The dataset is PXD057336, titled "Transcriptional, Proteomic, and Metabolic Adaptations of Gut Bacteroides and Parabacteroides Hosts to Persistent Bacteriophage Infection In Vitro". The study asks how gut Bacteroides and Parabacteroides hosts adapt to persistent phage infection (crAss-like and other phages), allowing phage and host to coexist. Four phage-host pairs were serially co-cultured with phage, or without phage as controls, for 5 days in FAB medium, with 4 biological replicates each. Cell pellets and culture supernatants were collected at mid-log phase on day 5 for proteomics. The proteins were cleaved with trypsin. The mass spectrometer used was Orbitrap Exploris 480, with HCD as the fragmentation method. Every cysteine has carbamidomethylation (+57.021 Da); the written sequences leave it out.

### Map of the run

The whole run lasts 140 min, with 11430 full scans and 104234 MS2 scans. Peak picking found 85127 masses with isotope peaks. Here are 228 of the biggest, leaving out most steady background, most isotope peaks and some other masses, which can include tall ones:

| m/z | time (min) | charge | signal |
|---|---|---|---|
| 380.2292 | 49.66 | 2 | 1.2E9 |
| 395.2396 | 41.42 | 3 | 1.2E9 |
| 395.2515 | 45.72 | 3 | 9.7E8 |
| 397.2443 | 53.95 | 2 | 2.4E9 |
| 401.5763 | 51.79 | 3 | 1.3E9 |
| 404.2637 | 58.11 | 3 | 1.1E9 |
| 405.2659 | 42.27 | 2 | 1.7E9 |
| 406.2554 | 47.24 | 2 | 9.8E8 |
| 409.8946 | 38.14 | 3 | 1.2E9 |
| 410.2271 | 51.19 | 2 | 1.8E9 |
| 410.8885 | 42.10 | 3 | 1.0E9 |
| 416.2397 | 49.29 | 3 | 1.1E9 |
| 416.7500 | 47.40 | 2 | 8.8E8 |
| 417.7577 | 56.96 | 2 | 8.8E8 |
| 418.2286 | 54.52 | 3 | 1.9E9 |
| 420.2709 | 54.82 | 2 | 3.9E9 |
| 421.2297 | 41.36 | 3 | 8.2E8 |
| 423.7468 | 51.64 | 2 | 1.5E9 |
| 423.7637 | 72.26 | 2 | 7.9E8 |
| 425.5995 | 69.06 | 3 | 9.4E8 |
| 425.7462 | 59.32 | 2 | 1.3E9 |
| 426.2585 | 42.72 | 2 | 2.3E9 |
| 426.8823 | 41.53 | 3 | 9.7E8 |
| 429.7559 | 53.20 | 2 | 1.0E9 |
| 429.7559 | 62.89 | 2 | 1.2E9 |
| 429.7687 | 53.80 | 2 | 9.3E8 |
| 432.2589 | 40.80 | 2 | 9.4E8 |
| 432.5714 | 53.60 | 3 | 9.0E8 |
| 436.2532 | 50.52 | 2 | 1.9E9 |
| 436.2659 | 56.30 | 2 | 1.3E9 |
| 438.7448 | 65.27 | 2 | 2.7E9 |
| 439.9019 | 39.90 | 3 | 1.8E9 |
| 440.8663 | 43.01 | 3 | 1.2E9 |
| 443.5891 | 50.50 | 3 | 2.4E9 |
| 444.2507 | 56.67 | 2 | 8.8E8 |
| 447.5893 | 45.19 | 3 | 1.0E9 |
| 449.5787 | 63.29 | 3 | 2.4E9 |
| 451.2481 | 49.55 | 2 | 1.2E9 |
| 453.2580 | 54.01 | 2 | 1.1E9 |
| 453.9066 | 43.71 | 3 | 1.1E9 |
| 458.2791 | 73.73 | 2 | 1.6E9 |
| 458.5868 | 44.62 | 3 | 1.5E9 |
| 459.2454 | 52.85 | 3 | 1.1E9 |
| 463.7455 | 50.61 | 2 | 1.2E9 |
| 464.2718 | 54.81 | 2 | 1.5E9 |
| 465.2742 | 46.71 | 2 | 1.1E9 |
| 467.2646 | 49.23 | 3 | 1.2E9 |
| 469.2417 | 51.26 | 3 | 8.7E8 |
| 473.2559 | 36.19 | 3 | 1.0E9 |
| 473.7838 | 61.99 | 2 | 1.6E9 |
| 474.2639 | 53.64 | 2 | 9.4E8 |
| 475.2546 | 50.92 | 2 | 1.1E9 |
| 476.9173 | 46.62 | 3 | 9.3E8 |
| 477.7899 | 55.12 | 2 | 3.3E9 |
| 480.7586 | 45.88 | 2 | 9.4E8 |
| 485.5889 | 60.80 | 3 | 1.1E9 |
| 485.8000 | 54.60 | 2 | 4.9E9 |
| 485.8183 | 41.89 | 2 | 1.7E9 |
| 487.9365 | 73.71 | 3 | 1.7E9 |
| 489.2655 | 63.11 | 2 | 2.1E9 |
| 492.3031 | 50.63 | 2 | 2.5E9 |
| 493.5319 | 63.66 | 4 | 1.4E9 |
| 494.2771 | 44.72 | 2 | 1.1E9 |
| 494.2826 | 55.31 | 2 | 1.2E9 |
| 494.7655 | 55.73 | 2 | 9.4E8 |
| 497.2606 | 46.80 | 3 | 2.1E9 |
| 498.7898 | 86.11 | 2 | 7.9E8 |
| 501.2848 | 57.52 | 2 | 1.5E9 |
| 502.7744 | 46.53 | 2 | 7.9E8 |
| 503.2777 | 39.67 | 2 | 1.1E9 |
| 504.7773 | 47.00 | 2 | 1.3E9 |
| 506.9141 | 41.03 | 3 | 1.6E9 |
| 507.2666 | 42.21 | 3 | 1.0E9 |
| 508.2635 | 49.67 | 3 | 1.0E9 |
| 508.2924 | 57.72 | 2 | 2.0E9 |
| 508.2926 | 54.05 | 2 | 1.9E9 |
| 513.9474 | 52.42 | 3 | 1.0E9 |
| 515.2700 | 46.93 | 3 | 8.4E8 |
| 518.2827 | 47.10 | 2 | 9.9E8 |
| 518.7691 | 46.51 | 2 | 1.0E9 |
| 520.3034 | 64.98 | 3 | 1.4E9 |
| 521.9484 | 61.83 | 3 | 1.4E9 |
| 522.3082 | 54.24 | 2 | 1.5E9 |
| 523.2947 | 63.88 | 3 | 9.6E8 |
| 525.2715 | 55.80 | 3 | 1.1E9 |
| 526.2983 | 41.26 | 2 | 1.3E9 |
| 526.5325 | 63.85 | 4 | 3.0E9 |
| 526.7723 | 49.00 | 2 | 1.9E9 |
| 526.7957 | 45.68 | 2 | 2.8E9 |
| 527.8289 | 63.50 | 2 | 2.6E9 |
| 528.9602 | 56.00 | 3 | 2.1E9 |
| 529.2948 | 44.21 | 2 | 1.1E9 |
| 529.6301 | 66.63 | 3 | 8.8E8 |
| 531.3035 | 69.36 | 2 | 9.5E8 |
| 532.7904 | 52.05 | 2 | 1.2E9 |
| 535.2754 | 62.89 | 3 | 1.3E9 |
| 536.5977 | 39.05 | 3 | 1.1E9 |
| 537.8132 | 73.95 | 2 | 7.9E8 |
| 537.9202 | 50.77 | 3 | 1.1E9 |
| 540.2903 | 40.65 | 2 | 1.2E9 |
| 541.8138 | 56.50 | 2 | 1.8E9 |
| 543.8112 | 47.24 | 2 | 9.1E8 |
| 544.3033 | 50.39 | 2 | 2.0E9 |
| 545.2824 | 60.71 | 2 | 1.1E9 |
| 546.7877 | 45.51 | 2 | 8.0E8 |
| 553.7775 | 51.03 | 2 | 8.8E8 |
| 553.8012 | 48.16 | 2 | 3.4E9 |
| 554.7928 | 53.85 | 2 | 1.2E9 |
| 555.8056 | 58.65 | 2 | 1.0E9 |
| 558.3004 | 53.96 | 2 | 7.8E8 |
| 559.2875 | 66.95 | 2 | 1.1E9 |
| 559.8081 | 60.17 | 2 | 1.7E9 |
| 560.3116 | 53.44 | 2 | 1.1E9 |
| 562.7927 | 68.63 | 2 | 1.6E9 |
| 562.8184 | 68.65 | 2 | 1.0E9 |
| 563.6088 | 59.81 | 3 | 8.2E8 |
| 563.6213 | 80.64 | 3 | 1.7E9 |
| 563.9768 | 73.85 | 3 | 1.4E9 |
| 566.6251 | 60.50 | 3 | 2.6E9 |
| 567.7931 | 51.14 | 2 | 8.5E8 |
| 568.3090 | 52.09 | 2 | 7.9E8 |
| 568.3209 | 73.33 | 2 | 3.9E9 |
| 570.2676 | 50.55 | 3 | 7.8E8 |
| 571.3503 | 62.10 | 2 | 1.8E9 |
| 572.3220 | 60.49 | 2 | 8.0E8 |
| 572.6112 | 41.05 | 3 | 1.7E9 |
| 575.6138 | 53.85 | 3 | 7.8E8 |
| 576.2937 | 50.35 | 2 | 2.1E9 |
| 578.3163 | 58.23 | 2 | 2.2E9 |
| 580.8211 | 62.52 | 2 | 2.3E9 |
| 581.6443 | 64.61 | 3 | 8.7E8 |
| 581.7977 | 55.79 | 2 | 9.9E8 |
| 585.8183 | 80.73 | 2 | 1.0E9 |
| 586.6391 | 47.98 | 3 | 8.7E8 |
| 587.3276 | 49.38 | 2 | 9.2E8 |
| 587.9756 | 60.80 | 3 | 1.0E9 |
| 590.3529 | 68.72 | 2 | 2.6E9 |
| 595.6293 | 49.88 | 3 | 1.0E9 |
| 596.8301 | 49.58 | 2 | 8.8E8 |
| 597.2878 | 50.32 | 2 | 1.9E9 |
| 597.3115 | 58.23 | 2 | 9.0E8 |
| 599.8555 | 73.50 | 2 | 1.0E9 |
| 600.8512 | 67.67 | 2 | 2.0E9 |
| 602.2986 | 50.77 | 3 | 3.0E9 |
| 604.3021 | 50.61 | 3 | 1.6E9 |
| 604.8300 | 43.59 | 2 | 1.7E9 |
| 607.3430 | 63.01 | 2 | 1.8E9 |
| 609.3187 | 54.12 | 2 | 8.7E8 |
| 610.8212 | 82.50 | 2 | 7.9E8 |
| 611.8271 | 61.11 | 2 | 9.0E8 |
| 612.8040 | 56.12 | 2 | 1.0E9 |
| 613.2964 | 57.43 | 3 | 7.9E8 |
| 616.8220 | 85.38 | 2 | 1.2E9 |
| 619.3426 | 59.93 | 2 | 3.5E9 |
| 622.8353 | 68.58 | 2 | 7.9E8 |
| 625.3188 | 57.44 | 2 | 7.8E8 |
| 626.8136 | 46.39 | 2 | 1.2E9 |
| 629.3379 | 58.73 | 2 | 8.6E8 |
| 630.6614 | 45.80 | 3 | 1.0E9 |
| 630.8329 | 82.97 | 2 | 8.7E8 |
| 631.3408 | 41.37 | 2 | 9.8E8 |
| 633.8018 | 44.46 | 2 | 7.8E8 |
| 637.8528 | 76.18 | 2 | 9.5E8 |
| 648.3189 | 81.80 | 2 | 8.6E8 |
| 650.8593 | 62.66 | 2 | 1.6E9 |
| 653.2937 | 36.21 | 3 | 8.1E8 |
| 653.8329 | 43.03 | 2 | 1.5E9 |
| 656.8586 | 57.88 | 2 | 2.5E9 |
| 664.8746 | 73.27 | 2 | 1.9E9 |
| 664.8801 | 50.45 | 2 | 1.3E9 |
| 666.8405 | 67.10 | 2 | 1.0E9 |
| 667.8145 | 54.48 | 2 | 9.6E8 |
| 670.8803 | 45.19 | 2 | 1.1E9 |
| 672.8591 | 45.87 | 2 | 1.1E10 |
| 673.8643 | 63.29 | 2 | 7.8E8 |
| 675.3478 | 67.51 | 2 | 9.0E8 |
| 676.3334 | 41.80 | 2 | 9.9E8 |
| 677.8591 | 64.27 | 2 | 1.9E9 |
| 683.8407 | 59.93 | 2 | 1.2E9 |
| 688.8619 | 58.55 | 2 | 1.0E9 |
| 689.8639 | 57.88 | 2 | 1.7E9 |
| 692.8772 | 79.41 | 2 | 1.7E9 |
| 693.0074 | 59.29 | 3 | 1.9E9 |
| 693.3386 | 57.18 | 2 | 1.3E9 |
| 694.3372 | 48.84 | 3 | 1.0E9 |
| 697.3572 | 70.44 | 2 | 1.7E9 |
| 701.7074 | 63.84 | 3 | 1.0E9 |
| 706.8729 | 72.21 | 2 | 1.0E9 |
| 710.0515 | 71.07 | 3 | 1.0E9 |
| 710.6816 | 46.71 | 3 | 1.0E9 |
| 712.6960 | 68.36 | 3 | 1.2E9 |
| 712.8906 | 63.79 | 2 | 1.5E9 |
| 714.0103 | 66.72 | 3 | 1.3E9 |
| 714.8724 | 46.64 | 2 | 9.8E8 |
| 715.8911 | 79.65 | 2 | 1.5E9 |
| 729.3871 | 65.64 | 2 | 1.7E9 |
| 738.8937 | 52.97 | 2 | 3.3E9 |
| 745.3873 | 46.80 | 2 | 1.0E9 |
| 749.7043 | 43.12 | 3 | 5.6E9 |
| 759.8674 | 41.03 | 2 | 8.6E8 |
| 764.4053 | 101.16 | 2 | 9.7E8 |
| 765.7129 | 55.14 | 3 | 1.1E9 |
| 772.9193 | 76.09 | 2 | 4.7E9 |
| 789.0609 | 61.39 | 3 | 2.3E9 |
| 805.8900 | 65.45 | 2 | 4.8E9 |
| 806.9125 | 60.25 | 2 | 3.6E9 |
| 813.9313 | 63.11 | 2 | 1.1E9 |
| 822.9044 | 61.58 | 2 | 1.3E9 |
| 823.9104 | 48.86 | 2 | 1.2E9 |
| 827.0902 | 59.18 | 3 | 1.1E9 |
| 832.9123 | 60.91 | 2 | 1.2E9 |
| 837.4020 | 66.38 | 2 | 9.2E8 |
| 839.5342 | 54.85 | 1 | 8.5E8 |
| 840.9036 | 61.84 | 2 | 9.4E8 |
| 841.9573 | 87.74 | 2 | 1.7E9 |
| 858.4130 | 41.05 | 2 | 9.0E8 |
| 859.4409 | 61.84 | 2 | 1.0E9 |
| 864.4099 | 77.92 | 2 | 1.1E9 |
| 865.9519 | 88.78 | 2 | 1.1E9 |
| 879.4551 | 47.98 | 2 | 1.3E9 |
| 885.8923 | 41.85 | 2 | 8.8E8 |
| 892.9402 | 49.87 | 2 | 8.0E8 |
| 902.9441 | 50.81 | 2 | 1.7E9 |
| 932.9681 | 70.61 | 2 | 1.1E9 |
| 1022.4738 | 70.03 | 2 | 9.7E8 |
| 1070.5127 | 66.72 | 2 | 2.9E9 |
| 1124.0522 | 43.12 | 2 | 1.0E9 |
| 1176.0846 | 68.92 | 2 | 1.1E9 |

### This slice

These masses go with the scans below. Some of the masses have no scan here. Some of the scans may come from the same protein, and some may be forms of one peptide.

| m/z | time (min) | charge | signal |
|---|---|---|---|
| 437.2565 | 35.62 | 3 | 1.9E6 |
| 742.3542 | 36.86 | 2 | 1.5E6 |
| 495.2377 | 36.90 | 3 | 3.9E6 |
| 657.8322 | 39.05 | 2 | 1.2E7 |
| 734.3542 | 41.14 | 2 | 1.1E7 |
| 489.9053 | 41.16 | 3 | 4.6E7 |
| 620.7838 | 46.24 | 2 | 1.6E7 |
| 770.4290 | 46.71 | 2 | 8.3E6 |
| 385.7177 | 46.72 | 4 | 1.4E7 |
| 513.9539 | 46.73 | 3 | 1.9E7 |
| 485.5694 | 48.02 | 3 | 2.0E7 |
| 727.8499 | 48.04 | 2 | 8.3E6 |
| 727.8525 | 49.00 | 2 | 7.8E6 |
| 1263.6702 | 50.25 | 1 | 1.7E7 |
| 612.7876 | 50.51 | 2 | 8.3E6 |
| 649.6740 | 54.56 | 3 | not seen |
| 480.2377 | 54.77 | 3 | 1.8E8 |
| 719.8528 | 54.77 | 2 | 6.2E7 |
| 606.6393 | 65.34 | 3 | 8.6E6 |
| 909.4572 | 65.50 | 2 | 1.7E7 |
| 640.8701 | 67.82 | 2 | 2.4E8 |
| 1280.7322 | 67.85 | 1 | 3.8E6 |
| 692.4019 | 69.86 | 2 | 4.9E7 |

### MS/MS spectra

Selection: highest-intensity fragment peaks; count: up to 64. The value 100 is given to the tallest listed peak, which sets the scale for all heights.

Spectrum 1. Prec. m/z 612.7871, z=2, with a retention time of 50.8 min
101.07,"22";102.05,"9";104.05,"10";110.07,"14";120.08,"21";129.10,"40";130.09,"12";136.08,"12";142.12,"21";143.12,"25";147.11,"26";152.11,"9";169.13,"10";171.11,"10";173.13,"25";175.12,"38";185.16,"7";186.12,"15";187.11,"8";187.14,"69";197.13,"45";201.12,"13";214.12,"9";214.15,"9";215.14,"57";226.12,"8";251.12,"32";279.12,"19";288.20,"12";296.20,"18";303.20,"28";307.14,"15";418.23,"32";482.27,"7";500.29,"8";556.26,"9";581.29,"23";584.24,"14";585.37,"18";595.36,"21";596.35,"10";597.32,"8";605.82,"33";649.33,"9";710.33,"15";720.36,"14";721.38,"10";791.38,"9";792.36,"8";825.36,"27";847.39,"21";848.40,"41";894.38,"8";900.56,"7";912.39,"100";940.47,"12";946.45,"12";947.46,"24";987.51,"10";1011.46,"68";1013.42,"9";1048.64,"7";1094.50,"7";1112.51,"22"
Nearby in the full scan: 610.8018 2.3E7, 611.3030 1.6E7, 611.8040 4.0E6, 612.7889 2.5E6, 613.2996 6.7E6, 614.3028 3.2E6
Peptide call: MFVGTAAQEDR
Assignment confidence: fairly high, 90%
Not ruled out: none found
Source protein: Phosphoserine aminotransferase (serC, A0A139L7C4, Bacteroides intestinalis)
Assigned peaks: 175.12: y(1) +R, 847.39: y(8), 946.45: y(9) +V, 279.12: b(2) +MF, 251.12: a(2), 101.07: immonium Q, 102.05: immonium E, 104.05: immonium M, 120.08: immonium F

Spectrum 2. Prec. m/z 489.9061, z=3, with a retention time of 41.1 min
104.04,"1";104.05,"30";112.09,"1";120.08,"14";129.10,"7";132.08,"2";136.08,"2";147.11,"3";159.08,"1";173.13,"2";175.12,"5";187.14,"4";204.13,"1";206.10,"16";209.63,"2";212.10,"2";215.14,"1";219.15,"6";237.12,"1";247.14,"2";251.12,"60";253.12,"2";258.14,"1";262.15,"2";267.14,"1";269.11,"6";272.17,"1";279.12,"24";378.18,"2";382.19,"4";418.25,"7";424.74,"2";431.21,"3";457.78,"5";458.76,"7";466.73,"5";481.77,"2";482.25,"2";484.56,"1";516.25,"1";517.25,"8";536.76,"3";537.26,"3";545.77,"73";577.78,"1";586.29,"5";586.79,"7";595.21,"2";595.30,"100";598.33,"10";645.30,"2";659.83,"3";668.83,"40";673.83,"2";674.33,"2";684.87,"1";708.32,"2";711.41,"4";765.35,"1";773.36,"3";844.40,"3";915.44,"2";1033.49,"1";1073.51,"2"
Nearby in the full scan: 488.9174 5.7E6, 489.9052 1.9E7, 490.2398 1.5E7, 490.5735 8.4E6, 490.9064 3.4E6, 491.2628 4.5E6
Peptide call: MFVGTAAQEDRSR
Assignment confidence: high, 99%
Not ruled out: none found
Source protein: Phosphoserine aminotransferase (serC, A0A139L7C4, Bacteroides intestinalis)
Assigned peaks: 175.12: y(1) +R, 262.15: y(2) +S, 418.25: y(3) +R, 209.63: y(3)++, 267.14: y(4)++ +D, 431.21: y(7)++ +AQE, 466.73: y(8)++ +A, 1033.49: y(9) +T, 517.25: y(9)++, 545.77: y(10)++ +G, 595.30: y(11)++ +V, 668.83: y(12)++ +F, 279.12: b(2) +MF, 378.18: b(3) +V, 516.25: y(4)-NH3, 645.30: y(5)-NH3, 773.36: y(6)-NH3, 844.40: y(7)-NH3, 915.44: y(8)-NH3, 1073.51: y(10)-NH3, 536.76: y(10)-H2O++, 586.29: y(11)-H2O++, 659.83: y(12)-H2O++, 251.12: a(2), 159.08: int(GT), 219.15: int(FV-CO), 247.14: int(FV), 258.14: int(VGT), 104.05: immonium M, 112.09: immonium R-NH3, 120.08: immonium F, 537.26: y(10)-H2O++ iso1, 586.79: y(11)-H2O++ iso1

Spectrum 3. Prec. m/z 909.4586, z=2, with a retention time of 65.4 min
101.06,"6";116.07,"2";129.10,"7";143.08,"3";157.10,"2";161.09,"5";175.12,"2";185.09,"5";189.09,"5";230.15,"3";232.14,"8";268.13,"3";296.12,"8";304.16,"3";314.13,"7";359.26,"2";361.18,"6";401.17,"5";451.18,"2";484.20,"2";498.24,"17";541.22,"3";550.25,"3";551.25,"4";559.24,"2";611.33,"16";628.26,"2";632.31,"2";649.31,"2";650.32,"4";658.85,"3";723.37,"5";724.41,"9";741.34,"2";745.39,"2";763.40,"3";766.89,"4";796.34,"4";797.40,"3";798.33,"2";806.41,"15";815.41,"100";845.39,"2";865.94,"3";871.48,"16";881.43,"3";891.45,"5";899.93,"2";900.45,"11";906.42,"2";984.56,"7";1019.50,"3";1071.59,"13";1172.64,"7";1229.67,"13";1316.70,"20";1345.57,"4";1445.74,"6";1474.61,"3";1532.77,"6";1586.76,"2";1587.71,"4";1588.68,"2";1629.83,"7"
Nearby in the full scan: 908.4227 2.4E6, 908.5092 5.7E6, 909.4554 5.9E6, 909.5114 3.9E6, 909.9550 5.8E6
Peptide call: STPSESGTSLFILHEGR
Assignment confidence: high, 99%
Not ruled out: none found
Source protein: Tetratricopeptide repeat protein (BILFYP9_02970, A0A6N2VXC7, Bacteroides intestinalis)
Assigned peaks: 175.12: y(1) +R, 232.14: y(2) +G, 361.18: y(3) +E, 498.24: y(4) +H, 611.33: y(5) +L, 724.41: y(6) +I, 871.48: y(7) +F, 984.56: y(8) +L, 1071.59: y(9) +S, 1172.64: y(10) +T, 1229.67: y(11) +G, 1316.70: y(12) +S, 658.85: y(12)++, 1445.74: y(13) +E, 723.37: y(13)++, 1532.77: y(14) +S, 766.89: y(14)++, 1629.83: y(15) +P, 815.41: y(15)++, 865.94: y(16)++ +T, 189.09: b(2) +ST, 1586.76: b(15), 806.41: y(15)-H2O++, 268.13: b(3)-H2O, 484.20: b(5)-H2O, 628.26: b(7)-H2O, 161.09: a(2), 900.45: p-H2O++, 157.10: int(PS-CO), 185.09: int(PS), 296.12: int(PSE-H2O), 314.13: int(PSE), 401.17: int(PSES), 559.24: int(PSESGT)

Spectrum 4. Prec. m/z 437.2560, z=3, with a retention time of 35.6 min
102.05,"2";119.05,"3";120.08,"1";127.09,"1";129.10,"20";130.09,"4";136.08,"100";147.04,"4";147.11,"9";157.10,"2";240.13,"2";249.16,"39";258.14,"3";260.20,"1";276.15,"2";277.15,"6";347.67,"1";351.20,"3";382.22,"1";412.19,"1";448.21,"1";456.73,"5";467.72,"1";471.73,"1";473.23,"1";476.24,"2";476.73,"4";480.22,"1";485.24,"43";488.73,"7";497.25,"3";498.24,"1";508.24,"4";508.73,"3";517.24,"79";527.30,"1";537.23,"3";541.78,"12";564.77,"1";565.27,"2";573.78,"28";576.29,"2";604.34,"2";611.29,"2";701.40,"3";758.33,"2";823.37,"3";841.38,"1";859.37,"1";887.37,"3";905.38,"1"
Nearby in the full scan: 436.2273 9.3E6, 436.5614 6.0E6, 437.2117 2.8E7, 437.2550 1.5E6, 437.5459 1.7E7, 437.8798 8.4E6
Peptide call: KQPLAAPSDVKR
Assignment confidence: low, 60%
Not ruled out: none found
Source protein: NAD-dependent epimerase/dehydratase family protein (EAJ06_12465, A0A4Q5HCP4, Bacteroides intestinalis), if the peptide is right
Assigned peaks: 604.34: y(5), 701.40: y(6) +P, 351.20: y(6)++, 527.30: y(10)++, 240.13: b(2)-NH3, 120.08: b(2)-H2O++

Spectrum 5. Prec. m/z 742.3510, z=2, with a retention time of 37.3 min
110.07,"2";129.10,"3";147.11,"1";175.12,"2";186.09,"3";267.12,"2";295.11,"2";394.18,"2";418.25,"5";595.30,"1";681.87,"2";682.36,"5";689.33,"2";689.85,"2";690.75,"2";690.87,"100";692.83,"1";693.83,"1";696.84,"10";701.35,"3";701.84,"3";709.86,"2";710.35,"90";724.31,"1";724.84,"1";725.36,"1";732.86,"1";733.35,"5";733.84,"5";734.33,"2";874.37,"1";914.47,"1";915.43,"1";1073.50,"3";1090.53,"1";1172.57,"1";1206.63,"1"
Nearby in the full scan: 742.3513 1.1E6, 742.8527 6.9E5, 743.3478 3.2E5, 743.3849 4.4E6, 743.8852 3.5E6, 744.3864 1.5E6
Against scan 2, this peptide measures about 15.99 Da heavier. The peaks in common include that scan's y(1), y(3) and y(11)++. Shifted by that mass: that scan's b(2) to 295.11, b(3) to 394.18.
Peptide call: M[+15.9949]FVGTAAQEDRSR
Assignment confidence: fairly high, 90%
Not ruled out: none found
Source protein: Phosphoserine aminotransferase (serC, A0A139L7C4, Bacteroides intestinalis)
Assigned peaks: 175.12: y(1) +R, 418.25: y(3) +RS, 1090.53: y(10), 595.30: y(11)++ +V, 295.11: b(2) +M[+15.9949]F, 394.18: b(3) +V, 915.43: y(8)-NH3, 1073.50: y(10)-NH3, 1172.57: y(11)-NH3, 267.12: a(2), 710.35: p-CH4SO++, 733.35: p-H2O++, 733.84: p-NH3++

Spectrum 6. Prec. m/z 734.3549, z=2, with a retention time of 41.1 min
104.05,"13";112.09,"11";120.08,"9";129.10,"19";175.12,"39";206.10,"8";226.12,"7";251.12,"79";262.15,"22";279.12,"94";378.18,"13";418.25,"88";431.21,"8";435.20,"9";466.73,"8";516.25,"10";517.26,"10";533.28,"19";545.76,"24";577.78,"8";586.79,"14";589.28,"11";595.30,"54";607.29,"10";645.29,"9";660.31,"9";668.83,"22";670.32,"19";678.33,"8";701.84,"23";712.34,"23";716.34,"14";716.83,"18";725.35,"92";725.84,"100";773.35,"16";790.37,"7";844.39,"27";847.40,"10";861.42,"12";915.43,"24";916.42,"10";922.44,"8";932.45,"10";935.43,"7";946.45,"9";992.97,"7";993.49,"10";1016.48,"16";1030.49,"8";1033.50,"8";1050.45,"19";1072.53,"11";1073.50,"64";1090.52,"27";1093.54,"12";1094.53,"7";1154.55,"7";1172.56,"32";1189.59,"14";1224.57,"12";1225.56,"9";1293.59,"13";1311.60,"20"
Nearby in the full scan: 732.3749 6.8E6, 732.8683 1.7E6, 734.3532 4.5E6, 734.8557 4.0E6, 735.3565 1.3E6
Same neutral mass as scan 2, at another charge and at about the same time. Recurring here: scan 2's y(3), y(7)++, y(8)++, y(9), y(9)++, y(10)++, y(11)++ and y(12)++.
Peptide call: MFVGTAAQEDRSR
Assignment confidence: high, 99%
Not ruled out: none found
Source protein: Phosphoserine aminotransferase (serC, A0A139L7C4, Bacteroides intestinalis)
Assigned peaks: 175.12: y(1) +R, 262.15: y(2) +S, 418.25: y(3) +R, 533.28: y(4) +D, 790.37: y(6) +QE, 861.42: y(7) +A, 431.21: y(7)++, 932.45: y(8) +A, 466.73: y(8)++, 1033.50: y(9) +T, 517.26: y(9)++, 1090.52: y(10) +G, 545.76: y(10)++, 1189.59: y(11) +V, 595.30: y(11)++, 668.83: y(12)++ +F, 279.12: b(2) +MF, 378.18: b(3) +V, 435.20: b(4) +G, 607.29: b(6) +TA, 678.33: b(7) +A, 935.43: b(9) +QE, 1050.45: b(10) +D, 1293.59: b(12) +RS, 516.25: y(4)-NH3, 645.29: y(5)-NH3, 773.35: y(6)-NH3, 844.39: y(7)-NH3, 915.43: y(8)-NH3, 1016.48: y(9)-NH3, 1073.50: y(10)-NH3, 1172.56: y(11)-NH3, 586.79: y(11)-NH3++, 589.28: b(6)-H2O, 660.31: b(7)-H2O, 251.12: a(2), 725.35: p-H2O++, 725.84: p-NH3++, 104.05: immonium M, 112.09: immonium R-NH3, 120.08: immonium F

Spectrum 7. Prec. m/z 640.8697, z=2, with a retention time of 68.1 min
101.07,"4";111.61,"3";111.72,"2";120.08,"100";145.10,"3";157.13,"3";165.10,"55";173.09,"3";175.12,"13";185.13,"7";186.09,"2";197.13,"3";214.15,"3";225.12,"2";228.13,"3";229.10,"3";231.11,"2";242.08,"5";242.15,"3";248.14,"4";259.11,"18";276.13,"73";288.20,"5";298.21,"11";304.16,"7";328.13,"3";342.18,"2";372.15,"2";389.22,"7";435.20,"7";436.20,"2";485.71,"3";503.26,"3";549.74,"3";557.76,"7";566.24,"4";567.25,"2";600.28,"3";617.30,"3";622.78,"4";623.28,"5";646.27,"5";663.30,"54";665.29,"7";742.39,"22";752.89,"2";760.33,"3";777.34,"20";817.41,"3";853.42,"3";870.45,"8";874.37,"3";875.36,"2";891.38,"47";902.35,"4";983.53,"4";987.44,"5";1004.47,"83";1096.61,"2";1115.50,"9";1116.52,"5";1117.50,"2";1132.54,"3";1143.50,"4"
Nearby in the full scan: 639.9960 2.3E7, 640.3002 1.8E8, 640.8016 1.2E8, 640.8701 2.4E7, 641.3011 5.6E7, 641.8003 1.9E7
Peptide call: ALLIQPGNADIR
Assignment confidence: fairly high, 90%
Not ruled out: none found
Source protein: Tetratricopeptide repeat protein (BILFYP9_02970, A0A6N2VXC7, Bacteroides intestinalis)
Assigned peaks: 175.12: y(1) +R, 288.20: y(2) +I, 742.39: y(7), 870.45: y(8) +Q, 983.53: y(9) +I, 1096.61: y(10) +L, 185.13: b(2) +AL, 298.21: b(3) +L, 853.42: y(8)-NH3, 157.13: a(2), 101.07: immonium Q
Likely co-fragmented peptide: FQLNNPMMER (2+), giving 276.13: b(2), 304.16: y(2), 389.22: b(3), 435.20: y(3), 503.26: b(4), 663.30: y(5), 777.34: y(6), 891.38: y(7), 1004.47: y(8)

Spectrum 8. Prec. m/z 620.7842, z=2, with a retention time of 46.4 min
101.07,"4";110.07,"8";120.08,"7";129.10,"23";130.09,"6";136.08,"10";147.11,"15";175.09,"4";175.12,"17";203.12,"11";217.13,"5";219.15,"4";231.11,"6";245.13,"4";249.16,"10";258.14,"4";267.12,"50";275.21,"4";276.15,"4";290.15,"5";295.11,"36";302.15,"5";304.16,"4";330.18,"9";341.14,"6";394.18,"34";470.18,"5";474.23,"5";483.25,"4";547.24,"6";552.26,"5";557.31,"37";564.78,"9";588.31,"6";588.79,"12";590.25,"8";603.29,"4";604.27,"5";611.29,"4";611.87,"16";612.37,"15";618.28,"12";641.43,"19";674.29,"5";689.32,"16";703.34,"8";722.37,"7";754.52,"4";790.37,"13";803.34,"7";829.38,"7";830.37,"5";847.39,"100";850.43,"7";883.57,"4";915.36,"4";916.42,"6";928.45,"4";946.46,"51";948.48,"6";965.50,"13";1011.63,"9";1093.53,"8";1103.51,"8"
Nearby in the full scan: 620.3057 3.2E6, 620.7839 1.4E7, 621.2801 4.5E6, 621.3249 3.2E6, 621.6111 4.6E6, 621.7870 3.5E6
Against scan 1, the neutral mass is about 15.99 Da heavier. Shared peaks include scan 1's y(1), y(8) and y(9). Shifted by that mass: that scan's b(2) to 295.11.
Peptide call: M[+15.9949]FVGTAAQEDR
Assignment confidence: high, 99%
Not ruled out: none found
Source protein: Phosphoserine aminotransferase (serC, A0A139L7C4, Bacteroides intestinalis)
Assigned peaks: 175.12: y(1) +R, 290.15: y(2) +D, 547.24: y(4) +QE, 618.28: y(5) +A, 689.32: y(6) +A, 790.37: y(7) +T, 847.39: y(8) +G, 946.46: y(9) +V, 1093.53: y(10) +F, 295.11: b(2) +M[+15.9949]F, 394.18: b(3) +V, 829.38: y(8)-H2O, 928.45: y(9)-H2O, 231.11: b(2)-CH4SO, 330.18: b(3)-CH4SO, 267.12: a(2), 588.79: p-CH4SO++, 258.14: int(VGT), 304.16: int(FVG), 101.07: immonium Q, 120.08: immonium F

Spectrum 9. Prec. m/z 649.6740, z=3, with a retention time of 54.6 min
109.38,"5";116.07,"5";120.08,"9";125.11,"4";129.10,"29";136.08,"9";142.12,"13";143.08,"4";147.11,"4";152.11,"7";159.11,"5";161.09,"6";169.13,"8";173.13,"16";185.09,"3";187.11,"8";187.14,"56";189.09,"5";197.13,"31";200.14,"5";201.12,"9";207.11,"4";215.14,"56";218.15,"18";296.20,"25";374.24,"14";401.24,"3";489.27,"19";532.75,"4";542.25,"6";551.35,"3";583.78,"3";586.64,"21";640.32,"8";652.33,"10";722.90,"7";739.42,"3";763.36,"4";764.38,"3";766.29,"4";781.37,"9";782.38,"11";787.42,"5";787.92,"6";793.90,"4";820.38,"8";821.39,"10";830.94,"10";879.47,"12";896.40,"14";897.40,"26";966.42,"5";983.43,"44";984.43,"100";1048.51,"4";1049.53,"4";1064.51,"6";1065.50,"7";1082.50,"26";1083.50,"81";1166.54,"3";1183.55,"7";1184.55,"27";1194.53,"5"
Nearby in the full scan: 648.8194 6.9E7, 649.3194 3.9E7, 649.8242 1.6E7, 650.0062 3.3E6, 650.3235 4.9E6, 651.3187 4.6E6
Peptide call: STPSESGTSLFILHEGRK as its M+1 isotope
Assignment confidence: fairly high, 90%
Not ruled out: none found
Source protein: Tetratricopeptide repeat protein (BILFYP9_02970, A0A6N2VXC7, Bacteroides intestinalis)
Assigned peaks: 147.11: y(1) +K, 739.42: y(6), 722.90: y(13)++, 787.42: y(14)++ +E, 830.94: y(15)++ +S, 879.47: y(16)++ +P, 586.64: y(16)+++, 189.09: b(2) +ST, 129.10: y(1)-H2O, 161.09: a(2), 120.08: immonium F, 787.92: y(14)++ iso1

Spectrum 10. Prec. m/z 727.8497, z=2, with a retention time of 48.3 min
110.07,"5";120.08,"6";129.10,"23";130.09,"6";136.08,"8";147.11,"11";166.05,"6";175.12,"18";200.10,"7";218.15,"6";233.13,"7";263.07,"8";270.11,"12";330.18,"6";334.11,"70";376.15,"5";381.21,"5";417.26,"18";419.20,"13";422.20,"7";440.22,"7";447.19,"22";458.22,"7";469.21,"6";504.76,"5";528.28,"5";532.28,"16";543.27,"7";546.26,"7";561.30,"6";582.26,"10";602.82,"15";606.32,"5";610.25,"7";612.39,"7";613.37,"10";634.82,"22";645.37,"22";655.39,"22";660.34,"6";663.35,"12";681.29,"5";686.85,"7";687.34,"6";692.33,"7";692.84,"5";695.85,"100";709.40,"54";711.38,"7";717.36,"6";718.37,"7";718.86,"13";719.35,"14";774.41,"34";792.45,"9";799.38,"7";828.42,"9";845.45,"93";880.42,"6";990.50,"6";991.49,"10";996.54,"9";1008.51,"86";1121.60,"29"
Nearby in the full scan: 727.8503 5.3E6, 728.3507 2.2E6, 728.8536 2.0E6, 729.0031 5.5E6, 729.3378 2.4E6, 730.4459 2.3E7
Peptide call: ADM[+15.9949]LYAEIDRNK
Assignment confidence: high, 99%
Not ruled out: none found
Source protein: Phosphoserine aminotransferase (serC, A0A139L7C4, Bacteroides intestinalis)
Assigned peaks: 147.11: y(1) +K, 417.26: y(3) +RN, 532.28: y(4) +D, 645.37: y(5) +I, 774.41: y(6) +E, 845.45: y(7) +A, 1008.51: y(8) +Y, 504.76: y(8)++, 1121.60: y(9) +L, 561.30: y(9)++, 634.82: y(10)++ +M[+15.9949], 692.33: y(11)++ +D, 334.11: b(3) +ADM[+15.9949], 447.19: b(4) +L, 610.25: b(5) +Y, 681.29: b(6) +A, 129.10: y(1)-H2O, 130.09: y(1)-NH3, 828.42: y(7)-NH3, 990.50: y(8)-H2O, 991.49: y(8)-NH3, 602.82: y(10)-CH4SO++, 660.34: y(11)-CH4SO++, 270.11: b(3)-CH4SO, 546.26: b(5)-CH4SO, 419.20: a(4), 582.26: a(5), 695.85: p-CH4SO++, 263.07: int(DM[+15.9949]), 136.08: immonium Y
Likely co-fragmented peptide: KDVDGFHPINVGR (2+), giving 175.12: y(1), 458.22: b(4), 655.39: y(6), 792.45: y(7), 799.38: b(7), 996.54: y(9)

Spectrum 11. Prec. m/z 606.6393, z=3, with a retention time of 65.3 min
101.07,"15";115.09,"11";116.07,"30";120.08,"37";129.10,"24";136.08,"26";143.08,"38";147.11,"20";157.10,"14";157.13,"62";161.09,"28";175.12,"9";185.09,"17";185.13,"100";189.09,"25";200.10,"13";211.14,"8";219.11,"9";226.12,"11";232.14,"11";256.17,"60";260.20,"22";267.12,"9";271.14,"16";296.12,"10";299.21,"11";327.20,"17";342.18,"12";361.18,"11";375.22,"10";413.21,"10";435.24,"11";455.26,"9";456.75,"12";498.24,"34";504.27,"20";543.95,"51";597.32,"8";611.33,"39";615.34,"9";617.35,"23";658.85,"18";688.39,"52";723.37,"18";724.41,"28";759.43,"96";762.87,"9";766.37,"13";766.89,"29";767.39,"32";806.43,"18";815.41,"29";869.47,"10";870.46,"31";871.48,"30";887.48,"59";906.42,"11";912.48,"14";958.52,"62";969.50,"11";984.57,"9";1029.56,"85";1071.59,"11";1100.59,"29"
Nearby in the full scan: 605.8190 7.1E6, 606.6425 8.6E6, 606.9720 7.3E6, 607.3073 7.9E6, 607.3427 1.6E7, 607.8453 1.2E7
The same neutral mass as scan 3, at another charge and at about the same time. The peaks in common include scan 3's y(6), y(7), y(8), y(9), y(12)++, y(13)++, y(14)++ and y(15)++.
Peptide call: STPSESGTSLFILHEGR
Assignment confidence: high, 99%
Not ruled out: none found
Source protein: Tetratricopeptide repeat protein (BILFYP9_02970, A0A6N2VXC7, Bacteroides intestinalis)
Assigned peaks: 175.12: y(1) +R, 232.14: y(2) +G, 361.18: y(3) +E, 498.24: y(4) +H, 611.33: y(5) +L, 724.41: y(6) +I, 871.48: y(7) +F, 984.57: y(8) +L, 1071.59: y(9) +S, 615.34: y(11)++ +GT, 658.85: y(12)++ +S, 723.37: y(13)++ +E, 766.89: y(14)++ +S, 815.41: y(15)++ +P, 543.95: y(15)+++, 189.09: b(2) +ST, 161.09: a(2), 120.08: immonium F, 767.39: y(14)++ iso1
Likely co-fragmented peptide: LAAAQAAIEDLK (2+), giving 147.11: y(1), 185.13: b(2), 256.17: b(3), 260.20: y(2), 327.20: b(4), 375.22: y(3), 455.26: b(5), 504.27: y(4), 617.35: y(5), 688.39: y(6), 759.43: y(7), 887.48: y(8), 958.52: y(9), 1029.56: y(10), 1100.59: y(11)

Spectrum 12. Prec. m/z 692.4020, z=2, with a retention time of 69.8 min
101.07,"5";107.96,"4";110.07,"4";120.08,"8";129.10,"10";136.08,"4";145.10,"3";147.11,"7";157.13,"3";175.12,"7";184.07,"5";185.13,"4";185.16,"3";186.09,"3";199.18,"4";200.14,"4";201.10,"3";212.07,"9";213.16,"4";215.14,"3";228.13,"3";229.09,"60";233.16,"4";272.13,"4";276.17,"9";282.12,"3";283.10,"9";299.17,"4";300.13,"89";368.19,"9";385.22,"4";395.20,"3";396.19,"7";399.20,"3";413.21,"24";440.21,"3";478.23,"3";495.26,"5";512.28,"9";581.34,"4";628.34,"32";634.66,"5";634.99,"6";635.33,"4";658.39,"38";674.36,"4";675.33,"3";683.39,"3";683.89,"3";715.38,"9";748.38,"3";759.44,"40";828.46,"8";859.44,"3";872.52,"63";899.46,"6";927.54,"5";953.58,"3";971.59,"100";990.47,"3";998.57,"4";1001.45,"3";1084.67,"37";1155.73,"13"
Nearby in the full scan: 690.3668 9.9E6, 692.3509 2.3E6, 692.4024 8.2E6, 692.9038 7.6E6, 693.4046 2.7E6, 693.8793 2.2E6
Peptide call: NNAIVLTPSVTVR
Assignment confidence: high, 99%
Not ruled out: none found
Source protein: Tetratricopeptide repeat protein (BILFYP9_02970, A0A6N2VXC7, Bacteroides intestinalis)
Assigned peaks: 175.12: y(1) +R, 658.39: y(6), 759.44: y(7) +T, 872.52: y(8) +L, 971.59: y(9) +V, 1084.67: y(10) +I, 229.09: b(2) +NN, 300.13: b(3) +A, 413.21: b(4) +I, 512.28: b(5) +V, 953.58: y(9)-H2O, 212.07: b(2)-NH3, 282.12: b(3)-H2O, 283.10: b(3)-NH3, 396.19: b(4)-NH3, 495.26: b(5)-NH3, 201.10: a(2), 272.13: a(3), 385.22: a(4), 683.39: p-H2O++, 683.89: p-NH3++, 157.13: int(AI-CO), 185.13: int(AI), 185.16: int(IV-CO), 186.09: int(NA), 213.16: int(IV), 215.14: int(LT), 299.17: int(NAI)

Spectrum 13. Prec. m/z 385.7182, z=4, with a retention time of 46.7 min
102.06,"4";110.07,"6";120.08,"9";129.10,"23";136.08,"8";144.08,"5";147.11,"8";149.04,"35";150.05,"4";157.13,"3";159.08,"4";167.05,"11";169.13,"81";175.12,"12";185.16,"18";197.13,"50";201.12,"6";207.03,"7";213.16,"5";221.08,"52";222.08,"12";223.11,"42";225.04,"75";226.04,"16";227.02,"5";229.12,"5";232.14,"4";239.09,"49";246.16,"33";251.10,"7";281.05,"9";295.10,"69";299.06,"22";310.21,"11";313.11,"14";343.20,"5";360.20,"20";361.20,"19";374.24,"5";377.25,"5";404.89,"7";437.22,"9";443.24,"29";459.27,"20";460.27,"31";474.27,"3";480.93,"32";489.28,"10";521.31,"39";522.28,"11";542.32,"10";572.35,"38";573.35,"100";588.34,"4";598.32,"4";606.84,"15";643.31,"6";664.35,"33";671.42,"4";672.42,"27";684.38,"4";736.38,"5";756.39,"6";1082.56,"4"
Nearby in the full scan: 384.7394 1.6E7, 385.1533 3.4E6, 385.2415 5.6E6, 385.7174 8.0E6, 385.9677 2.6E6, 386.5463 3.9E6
Peptide call: VLDELREPVKDAR
Assignment confidence: high, 99%
Not ruled out: none found
Source protein: Lipoprotein, rSAM/lipoprotein system (DW712_12915, A0A414L8R9, Bacteroides intestinalis)
Assigned peaks: 175.12: y(1) +R, 246.16: y(2) +A, 489.28: y(4) +KD, 588.34: y(5) +V, 343.20: y(6)++ +P, 542.32: y(9)++ +LRE, 606.84: y(10)++ +E, 404.89: y(10)+++, 664.35: y(11)++ +D, 443.24: y(11)+++, 480.93: y(12)+++ +L, 213.16: b(2) +VL, 598.32: y(10)-NH3++, 185.16: a(2), 102.06: immonium E

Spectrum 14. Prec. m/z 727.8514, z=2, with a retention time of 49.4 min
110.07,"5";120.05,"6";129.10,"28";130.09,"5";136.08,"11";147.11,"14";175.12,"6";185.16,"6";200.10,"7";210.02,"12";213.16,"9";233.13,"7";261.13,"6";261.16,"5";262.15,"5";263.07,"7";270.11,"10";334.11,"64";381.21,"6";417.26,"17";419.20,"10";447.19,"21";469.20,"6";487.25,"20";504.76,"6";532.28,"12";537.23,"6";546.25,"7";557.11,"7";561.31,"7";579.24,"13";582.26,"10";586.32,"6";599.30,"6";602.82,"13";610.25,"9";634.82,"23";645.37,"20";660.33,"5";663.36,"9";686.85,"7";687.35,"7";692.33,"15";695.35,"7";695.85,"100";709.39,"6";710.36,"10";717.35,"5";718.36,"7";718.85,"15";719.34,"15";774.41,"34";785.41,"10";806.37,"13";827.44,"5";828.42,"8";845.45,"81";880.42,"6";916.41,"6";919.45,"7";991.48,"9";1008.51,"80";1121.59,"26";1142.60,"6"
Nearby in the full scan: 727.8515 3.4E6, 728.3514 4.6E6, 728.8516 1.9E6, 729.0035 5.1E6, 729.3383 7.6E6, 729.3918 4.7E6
The same precursor as scan 10. Shared peaks include that scan's y(6), y(7), y(8), y(8)++, y(9), y(9)++, y(10)++ and y(11)++.
Peptide call: ADM[+15.9949]LYAEIDRNK
Assignment confidence: high, 99%
Not ruled out: none found
Source protein: Phosphoserine aminotransferase (serC, A0A139L7C4, Bacteroides intestinalis)
Assigned peaks: 147.11: y(1) +K, 261.16: y(2) +N, 417.26: y(3) +R, 532.28: y(4) +D, 645.37: y(5) +I, 774.41: y(6) +E, 845.45: y(7) +A, 1008.51: y(8) +Y, 504.76: y(8)++, 1121.59: y(9) +L, 561.31: y(9)++, 634.82: y(10)++ +M[+15.9949], 692.33: y(11)++ +D, 334.11: b(3) +ADM[+15.9949], 447.19: b(4) +L, 610.25: b(5) +Y, 129.10: y(1)-H2O, 130.09: y(1)-NH3, 827.44: y(7)-H2O, 828.42: y(7)-NH3, 991.48: y(8)-NH3, 602.82: y(10)-CH4SO++, 660.33: y(11)-CH4SO++, 270.11: b(3)-CH4SO, 546.25: b(5)-CH4SO, 419.20: a(4), 582.26: a(5), 695.85: p-CH4SO++, 718.85: p-H2O++, 233.13: int(M[+15.9949]L-CO), 261.13: int(M[+15.9949]L), 263.07: int(DM[+15.9949]), 136.08: immonium Y

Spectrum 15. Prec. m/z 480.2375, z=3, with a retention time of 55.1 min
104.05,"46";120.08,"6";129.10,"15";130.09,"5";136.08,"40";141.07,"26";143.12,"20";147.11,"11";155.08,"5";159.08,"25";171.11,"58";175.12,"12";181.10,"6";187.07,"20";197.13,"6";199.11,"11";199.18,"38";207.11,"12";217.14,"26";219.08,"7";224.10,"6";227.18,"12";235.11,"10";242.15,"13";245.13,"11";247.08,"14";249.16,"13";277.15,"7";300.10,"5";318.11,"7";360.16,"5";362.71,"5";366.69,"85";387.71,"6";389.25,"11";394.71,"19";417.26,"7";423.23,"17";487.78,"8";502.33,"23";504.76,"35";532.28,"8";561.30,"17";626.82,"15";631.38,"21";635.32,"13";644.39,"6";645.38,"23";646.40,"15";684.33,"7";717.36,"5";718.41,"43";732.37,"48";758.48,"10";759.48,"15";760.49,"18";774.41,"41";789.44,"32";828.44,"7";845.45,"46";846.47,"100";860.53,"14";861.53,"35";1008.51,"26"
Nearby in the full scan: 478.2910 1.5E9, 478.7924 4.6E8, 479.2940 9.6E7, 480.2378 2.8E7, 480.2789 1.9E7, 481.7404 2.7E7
Relative to scan 10, this peptide measures about 15.99 Da lighter. Recurring here: that scan's y(1), y(3), y(4), y(6), y(7), y(8), y(8)++ and y(9)++. Shifted by that mass, divided by the ion's charge: that scan's b(3) to 318.11, y(10)++ to 626.82, y(11)++ to 684.33.
Peptide call: ADMLYAEIDRNK
Assignment confidence: high, 99%
Not ruled out: none found
Source protein: Phosphoserine aminotransferase (serC, A0A139L7C4, Bacteroides intestinalis)
Assigned peaks: 147.11: y(1) +K, 417.26: y(3) +RN, 532.28: y(4) +D, 774.41: y(6) +EI, 387.71: y(6)++, 845.45: y(7) +A, 423.23: y(7)++, 1008.51: y(8) +Y, 504.76: y(8)++, 561.30: y(9)++ +L, 626.82: y(10)++ +M, 684.33: y(11)++ +D, 187.07: b(2) +AD, 318.11: b(3) +M, 129.10: y(1)-H2O, 130.09: y(1)-NH3, 300.10: b(3)-H2O, 159.08: a(2), 360.16: int(DML), 104.05: immonium M, 136.08: immonium Y
Likely co-fragmented peptide: LGASEITLR (2+), giving 171.11: b(2), 175.12: y(1), 242.15: b(3), 389.25: y(3), 502.33: y(4), 631.38: y(5), 718.41: y(6), 789.44: y(7), 846.47: y(8)

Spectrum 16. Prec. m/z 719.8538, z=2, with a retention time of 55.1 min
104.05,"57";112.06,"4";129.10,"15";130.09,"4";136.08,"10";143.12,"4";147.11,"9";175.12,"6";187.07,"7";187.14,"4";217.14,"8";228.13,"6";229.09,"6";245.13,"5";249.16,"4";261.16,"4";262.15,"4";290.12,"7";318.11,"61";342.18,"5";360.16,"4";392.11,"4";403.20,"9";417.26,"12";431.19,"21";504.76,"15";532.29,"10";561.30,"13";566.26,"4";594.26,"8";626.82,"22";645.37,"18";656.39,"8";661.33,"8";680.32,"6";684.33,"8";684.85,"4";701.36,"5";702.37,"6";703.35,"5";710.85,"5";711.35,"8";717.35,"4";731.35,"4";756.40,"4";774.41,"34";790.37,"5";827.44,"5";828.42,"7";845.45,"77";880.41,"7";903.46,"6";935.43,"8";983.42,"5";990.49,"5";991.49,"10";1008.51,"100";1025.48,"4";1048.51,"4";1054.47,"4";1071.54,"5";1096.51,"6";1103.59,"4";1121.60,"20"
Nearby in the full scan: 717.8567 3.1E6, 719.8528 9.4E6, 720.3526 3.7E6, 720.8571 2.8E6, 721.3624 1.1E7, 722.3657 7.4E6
The same neutral mass as scan 15, at another charge and at about the same time. The peaks in common include scan 15's y(4), y(6), y(7), y(8), y(8)++, y(9)++, y(10)++ and y(11)++.
Peptide call: ADMLYAEIDRNK
Assignment confidence: high, 99%
Not ruled out: none found
Source protein: Phosphoserine aminotransferase (serC, A0A139L7C4, Bacteroides intestinalis)
Assigned peaks: 147.11: y(1) +K, 261.16: y(2) +N, 417.26: y(3) +R, 532.29: y(4) +D, 645.37: y(5) +I, 774.41: y(6) +E, 845.45: y(7) +A, 1008.51: y(8) +Y, 504.76: y(8)++, 1121.60: y(9) +L, 561.30: y(9)++, 626.82: y(10)++ +M, 684.33: y(11)++ +D, 187.07: b(2) +AD, 318.11: b(3) +M, 431.19: b(4) +L, 594.26: b(5) +Y, 129.10: y(1)-H2O, 130.09: y(1)-NH3, 756.40: y(6)-H2O, 827.44: y(7)-H2O, 828.42: y(7)-NH3, 990.49: y(8)-H2O, 991.49: y(8)-NH3, 1103.59: y(9)-H2O, 290.12: a(3), 403.20: a(4), 566.26: a(5), 710.85: p-H2O++, 217.14: int(ML-CO), 245.13: int(ML), 360.16: int(DML), 104.05: immonium M, 136.08: immonium Y, 711.35: p-H2O++ iso1

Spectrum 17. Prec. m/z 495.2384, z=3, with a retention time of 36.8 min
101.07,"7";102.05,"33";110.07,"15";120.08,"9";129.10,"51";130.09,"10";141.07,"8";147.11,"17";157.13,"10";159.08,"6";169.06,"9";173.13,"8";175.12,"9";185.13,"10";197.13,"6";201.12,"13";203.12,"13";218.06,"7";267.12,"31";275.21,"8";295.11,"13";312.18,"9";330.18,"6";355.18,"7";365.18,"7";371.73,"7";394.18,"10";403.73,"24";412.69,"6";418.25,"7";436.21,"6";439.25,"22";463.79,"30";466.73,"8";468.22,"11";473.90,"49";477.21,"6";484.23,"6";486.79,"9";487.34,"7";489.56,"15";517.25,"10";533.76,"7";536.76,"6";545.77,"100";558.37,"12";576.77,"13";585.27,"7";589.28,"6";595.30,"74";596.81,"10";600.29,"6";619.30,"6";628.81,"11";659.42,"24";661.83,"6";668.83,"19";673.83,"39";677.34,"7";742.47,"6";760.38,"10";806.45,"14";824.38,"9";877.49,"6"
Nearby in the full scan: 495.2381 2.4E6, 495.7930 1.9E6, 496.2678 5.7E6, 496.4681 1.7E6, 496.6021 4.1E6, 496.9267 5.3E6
Same neutral mass as scan 5, at another charge and at about the same time. Recurring here: that scan's b(2), b(3), y(1), y(3) and y(11)++.
Peptide call: M[+15.9949]FVGTAAQEDRSR
Assignment confidence: high, 99%
Not ruled out: none found
Source protein: Phosphoserine aminotransferase (serC, A0A139L7C4, Bacteroides intestinalis)
Assigned peaks: 175.12: y(1) +R, 418.25: y(3) +RS, 466.73: y(8)++, 517.25: y(9)++ +T, 545.77: y(10)++ +G, 595.30: y(11)++ +V, 668.83: y(12)++ +F, 295.11: b(2) +M[+15.9949]F, 394.18: b(3) +V, 536.76: y(10)-H2O++, 330.18: b(3)-CH4SO, 267.12: a(2), 473.90: p-CH4SO+++, 489.56: p-NH3+++, 101.07: immonium Q, 102.05: immonium E, 120.08: immonium F
Likely co-fragmented peptide: LAM[+15.9949]TAAIRK (2+), giving 147.11: y(1), 185.13: b(2), 558.37: y(5), 659.42: y(6), 806.45: y(7), 877.49: y(8)

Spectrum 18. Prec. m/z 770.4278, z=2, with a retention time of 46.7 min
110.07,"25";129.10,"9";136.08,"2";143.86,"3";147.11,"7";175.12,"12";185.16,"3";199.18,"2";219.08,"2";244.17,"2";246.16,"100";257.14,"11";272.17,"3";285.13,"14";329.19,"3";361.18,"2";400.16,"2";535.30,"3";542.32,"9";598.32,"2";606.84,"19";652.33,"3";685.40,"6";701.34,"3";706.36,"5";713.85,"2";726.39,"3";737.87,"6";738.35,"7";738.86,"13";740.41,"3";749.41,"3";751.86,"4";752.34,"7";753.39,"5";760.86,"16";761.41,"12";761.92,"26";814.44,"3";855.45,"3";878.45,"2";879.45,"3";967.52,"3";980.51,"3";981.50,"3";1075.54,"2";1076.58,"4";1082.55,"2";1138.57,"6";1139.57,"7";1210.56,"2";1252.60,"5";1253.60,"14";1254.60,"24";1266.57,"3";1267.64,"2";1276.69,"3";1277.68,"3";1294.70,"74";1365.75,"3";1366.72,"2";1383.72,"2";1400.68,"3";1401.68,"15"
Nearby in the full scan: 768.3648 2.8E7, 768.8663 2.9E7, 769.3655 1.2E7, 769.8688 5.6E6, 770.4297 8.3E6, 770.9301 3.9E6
The same neutral mass as scan 13, at another charge and at about the same time. The peaks in common include that scan's y(1), y(2), y(9)++ and y(10)++.
Peptide call: VLDELREPVKDAR
Assignment confidence: high, 99%
Not ruled out: none found
Source protein: Lipoprotein, rSAM/lipoprotein system (DW712_12915, A0A414L8R9, Bacteroides intestinalis)
Assigned peaks: 175.12: y(1) +R, 246.16: y(2) +A, 361.18: y(3) +D, 685.40: y(6) +PVK, 814.44: y(7) +E, 542.32: y(9)++ +LR, 606.84: y(10)++ +E, 1294.70: b(11), 1365.75: b(12) +A, 598.32: y(10)-NH3++, 1276.69: b(11)-H2O, 1277.68: b(11)-NH3, 185.16: a(2), 761.92: p-NH3++

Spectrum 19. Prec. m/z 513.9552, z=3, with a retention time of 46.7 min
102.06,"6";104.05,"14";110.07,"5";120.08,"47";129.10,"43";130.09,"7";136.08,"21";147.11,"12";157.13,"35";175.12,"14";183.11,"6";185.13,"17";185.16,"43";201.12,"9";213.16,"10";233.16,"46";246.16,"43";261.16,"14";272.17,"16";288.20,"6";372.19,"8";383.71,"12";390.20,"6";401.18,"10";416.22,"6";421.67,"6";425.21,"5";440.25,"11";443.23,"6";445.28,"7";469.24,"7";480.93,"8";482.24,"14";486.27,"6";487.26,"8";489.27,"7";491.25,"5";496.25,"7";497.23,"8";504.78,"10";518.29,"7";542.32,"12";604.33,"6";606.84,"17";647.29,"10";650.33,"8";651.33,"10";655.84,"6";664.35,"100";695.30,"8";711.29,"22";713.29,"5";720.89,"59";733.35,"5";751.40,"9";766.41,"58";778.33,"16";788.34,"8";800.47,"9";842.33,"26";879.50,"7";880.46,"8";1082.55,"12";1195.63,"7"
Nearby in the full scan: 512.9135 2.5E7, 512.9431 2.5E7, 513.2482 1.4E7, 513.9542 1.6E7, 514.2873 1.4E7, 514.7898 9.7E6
The same neutral mass as scan 13, in a different charge state and at about the same time. The peaks in common include that scan's b(2), y(1), y(2), y(4), y(9)++, y(10)++, y(11)++ and y(12)+++.
Peptide call: VLDELREPVKDAR
Assignment confidence: high, 99%
Not ruled out: none found
Source protein: Lipoprotein, rSAM/lipoprotein system (DW712_12915, A0A414L8R9, Bacteroides intestinalis)
Assigned peaks: 175.12: y(1) +R, 246.16: y(2) +A, 489.27: y(4) +KD, 542.32: y(9)++, 606.84: y(10)++ +E, 664.35: y(11)++ +D, 720.89: y(12)++ +L, 480.93: y(12)+++, 213.16: b(2) +VL, 1195.63: y(10)-NH3, 655.84: y(11)-NH3++, 185.16: a(2), 440.25: int(PVKD), 102.06: immonium E
Likely co-fragmented peptide: FLTFKQDK (2+), giving 147.11: y(1), 261.16: b(2), 390.20: y(3), 518.29: y(4), 766.41: y(6), 879.50: y(7), 880.46: b(7)

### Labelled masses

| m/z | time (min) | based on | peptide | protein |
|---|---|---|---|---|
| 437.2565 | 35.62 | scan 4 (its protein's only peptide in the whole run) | KQPLAAPSDVKR (uncertain) | NAD-dependent epimerase/dehydratase family protein (A0A4Q5HCP4), if the peptide is right (rests on one peptide) |
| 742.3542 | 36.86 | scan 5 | M[+15.9949]FVGTAAQEDRSR | serC |
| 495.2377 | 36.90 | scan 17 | M[+15.9949]FVGTAAQEDRSR | serC |
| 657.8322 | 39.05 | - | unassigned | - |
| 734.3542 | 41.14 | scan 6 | MFVGTAAQEDRSR | serC |
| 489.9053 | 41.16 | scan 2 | MFVGTAAQEDRSR | serC |
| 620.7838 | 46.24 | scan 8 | M[+15.9949]FVGTAAQEDR | serC |
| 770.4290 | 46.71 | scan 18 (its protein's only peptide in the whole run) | VLDELREPVKDAR | Lipoprotein, rSAM/lipoprotein system (A0A414L8R9) (rests on one peptide) |
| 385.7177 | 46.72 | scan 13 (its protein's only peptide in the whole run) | VLDELREPVKDAR | Lipoprotein, rSAM/lipoprotein system (A0A414L8R9) (rests on one peptide) |
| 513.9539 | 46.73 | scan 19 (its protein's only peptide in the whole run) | VLDELREPVKDAR | Lipoprotein, rSAM/lipoprotein system (A0A414L8R9) (rests on one peptide) |
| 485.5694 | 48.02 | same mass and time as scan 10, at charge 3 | ADM[+15.9949]LYAEIDRNK | serC |
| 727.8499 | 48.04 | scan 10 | ADM[+15.9949]LYAEIDRNK | serC |
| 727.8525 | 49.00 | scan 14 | ADM[+15.9949]LYAEIDRNK | serC |
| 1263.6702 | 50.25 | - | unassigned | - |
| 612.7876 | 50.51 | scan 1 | MFVGTAAQEDR | serC |
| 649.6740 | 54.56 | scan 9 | STPSESGTSLFILHEGRK as its M+1 isotope | Tetratricopeptide repeat protein (A0A6N2VXC7) |
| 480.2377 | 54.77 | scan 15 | ADMLYAEIDRNK | serC |
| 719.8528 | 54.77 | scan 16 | ADMLYAEIDRNK | serC |
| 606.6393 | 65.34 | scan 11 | STPSESGTSLFILHEGR | Tetratricopeptide repeat protein (A0A6N2VXC7) |
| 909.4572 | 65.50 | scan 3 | STPSESGTSLFILHEGR | Tetratricopeptide repeat protein (A0A6N2VXC7) |
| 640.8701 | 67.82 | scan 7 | ALLIQPGNADIR | Tetratricopeptide repeat protein (A0A6N2VXC7) |
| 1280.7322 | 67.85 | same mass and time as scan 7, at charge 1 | ALLIQPGNADIR | Tetratricopeptide repeat protein (A0A6N2VXC7) |
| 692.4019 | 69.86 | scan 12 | NNAIVLTPSVTVR | Tetratricopeptide repeat protein (A0A6N2VXC7) |

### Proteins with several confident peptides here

- Scans 1, 2, 5, 6, 8, 10, 14, 15, 16 and 17: 3 peptides of Phosphoserine aminotransferase (serC, A0A139L7C4, Bacteroides intestinalis). These scans cover residues 265-289 of its 355 residues.
- Scans 3, 7, 9, 11 and 12: 4 peptides of Tetratricopeptide repeat protein (BILFYP9_02970, A0A6N2VXC7, Bacteroides intestinalis). These scans cover residues 109-120 and 217-247 of its 279 residues.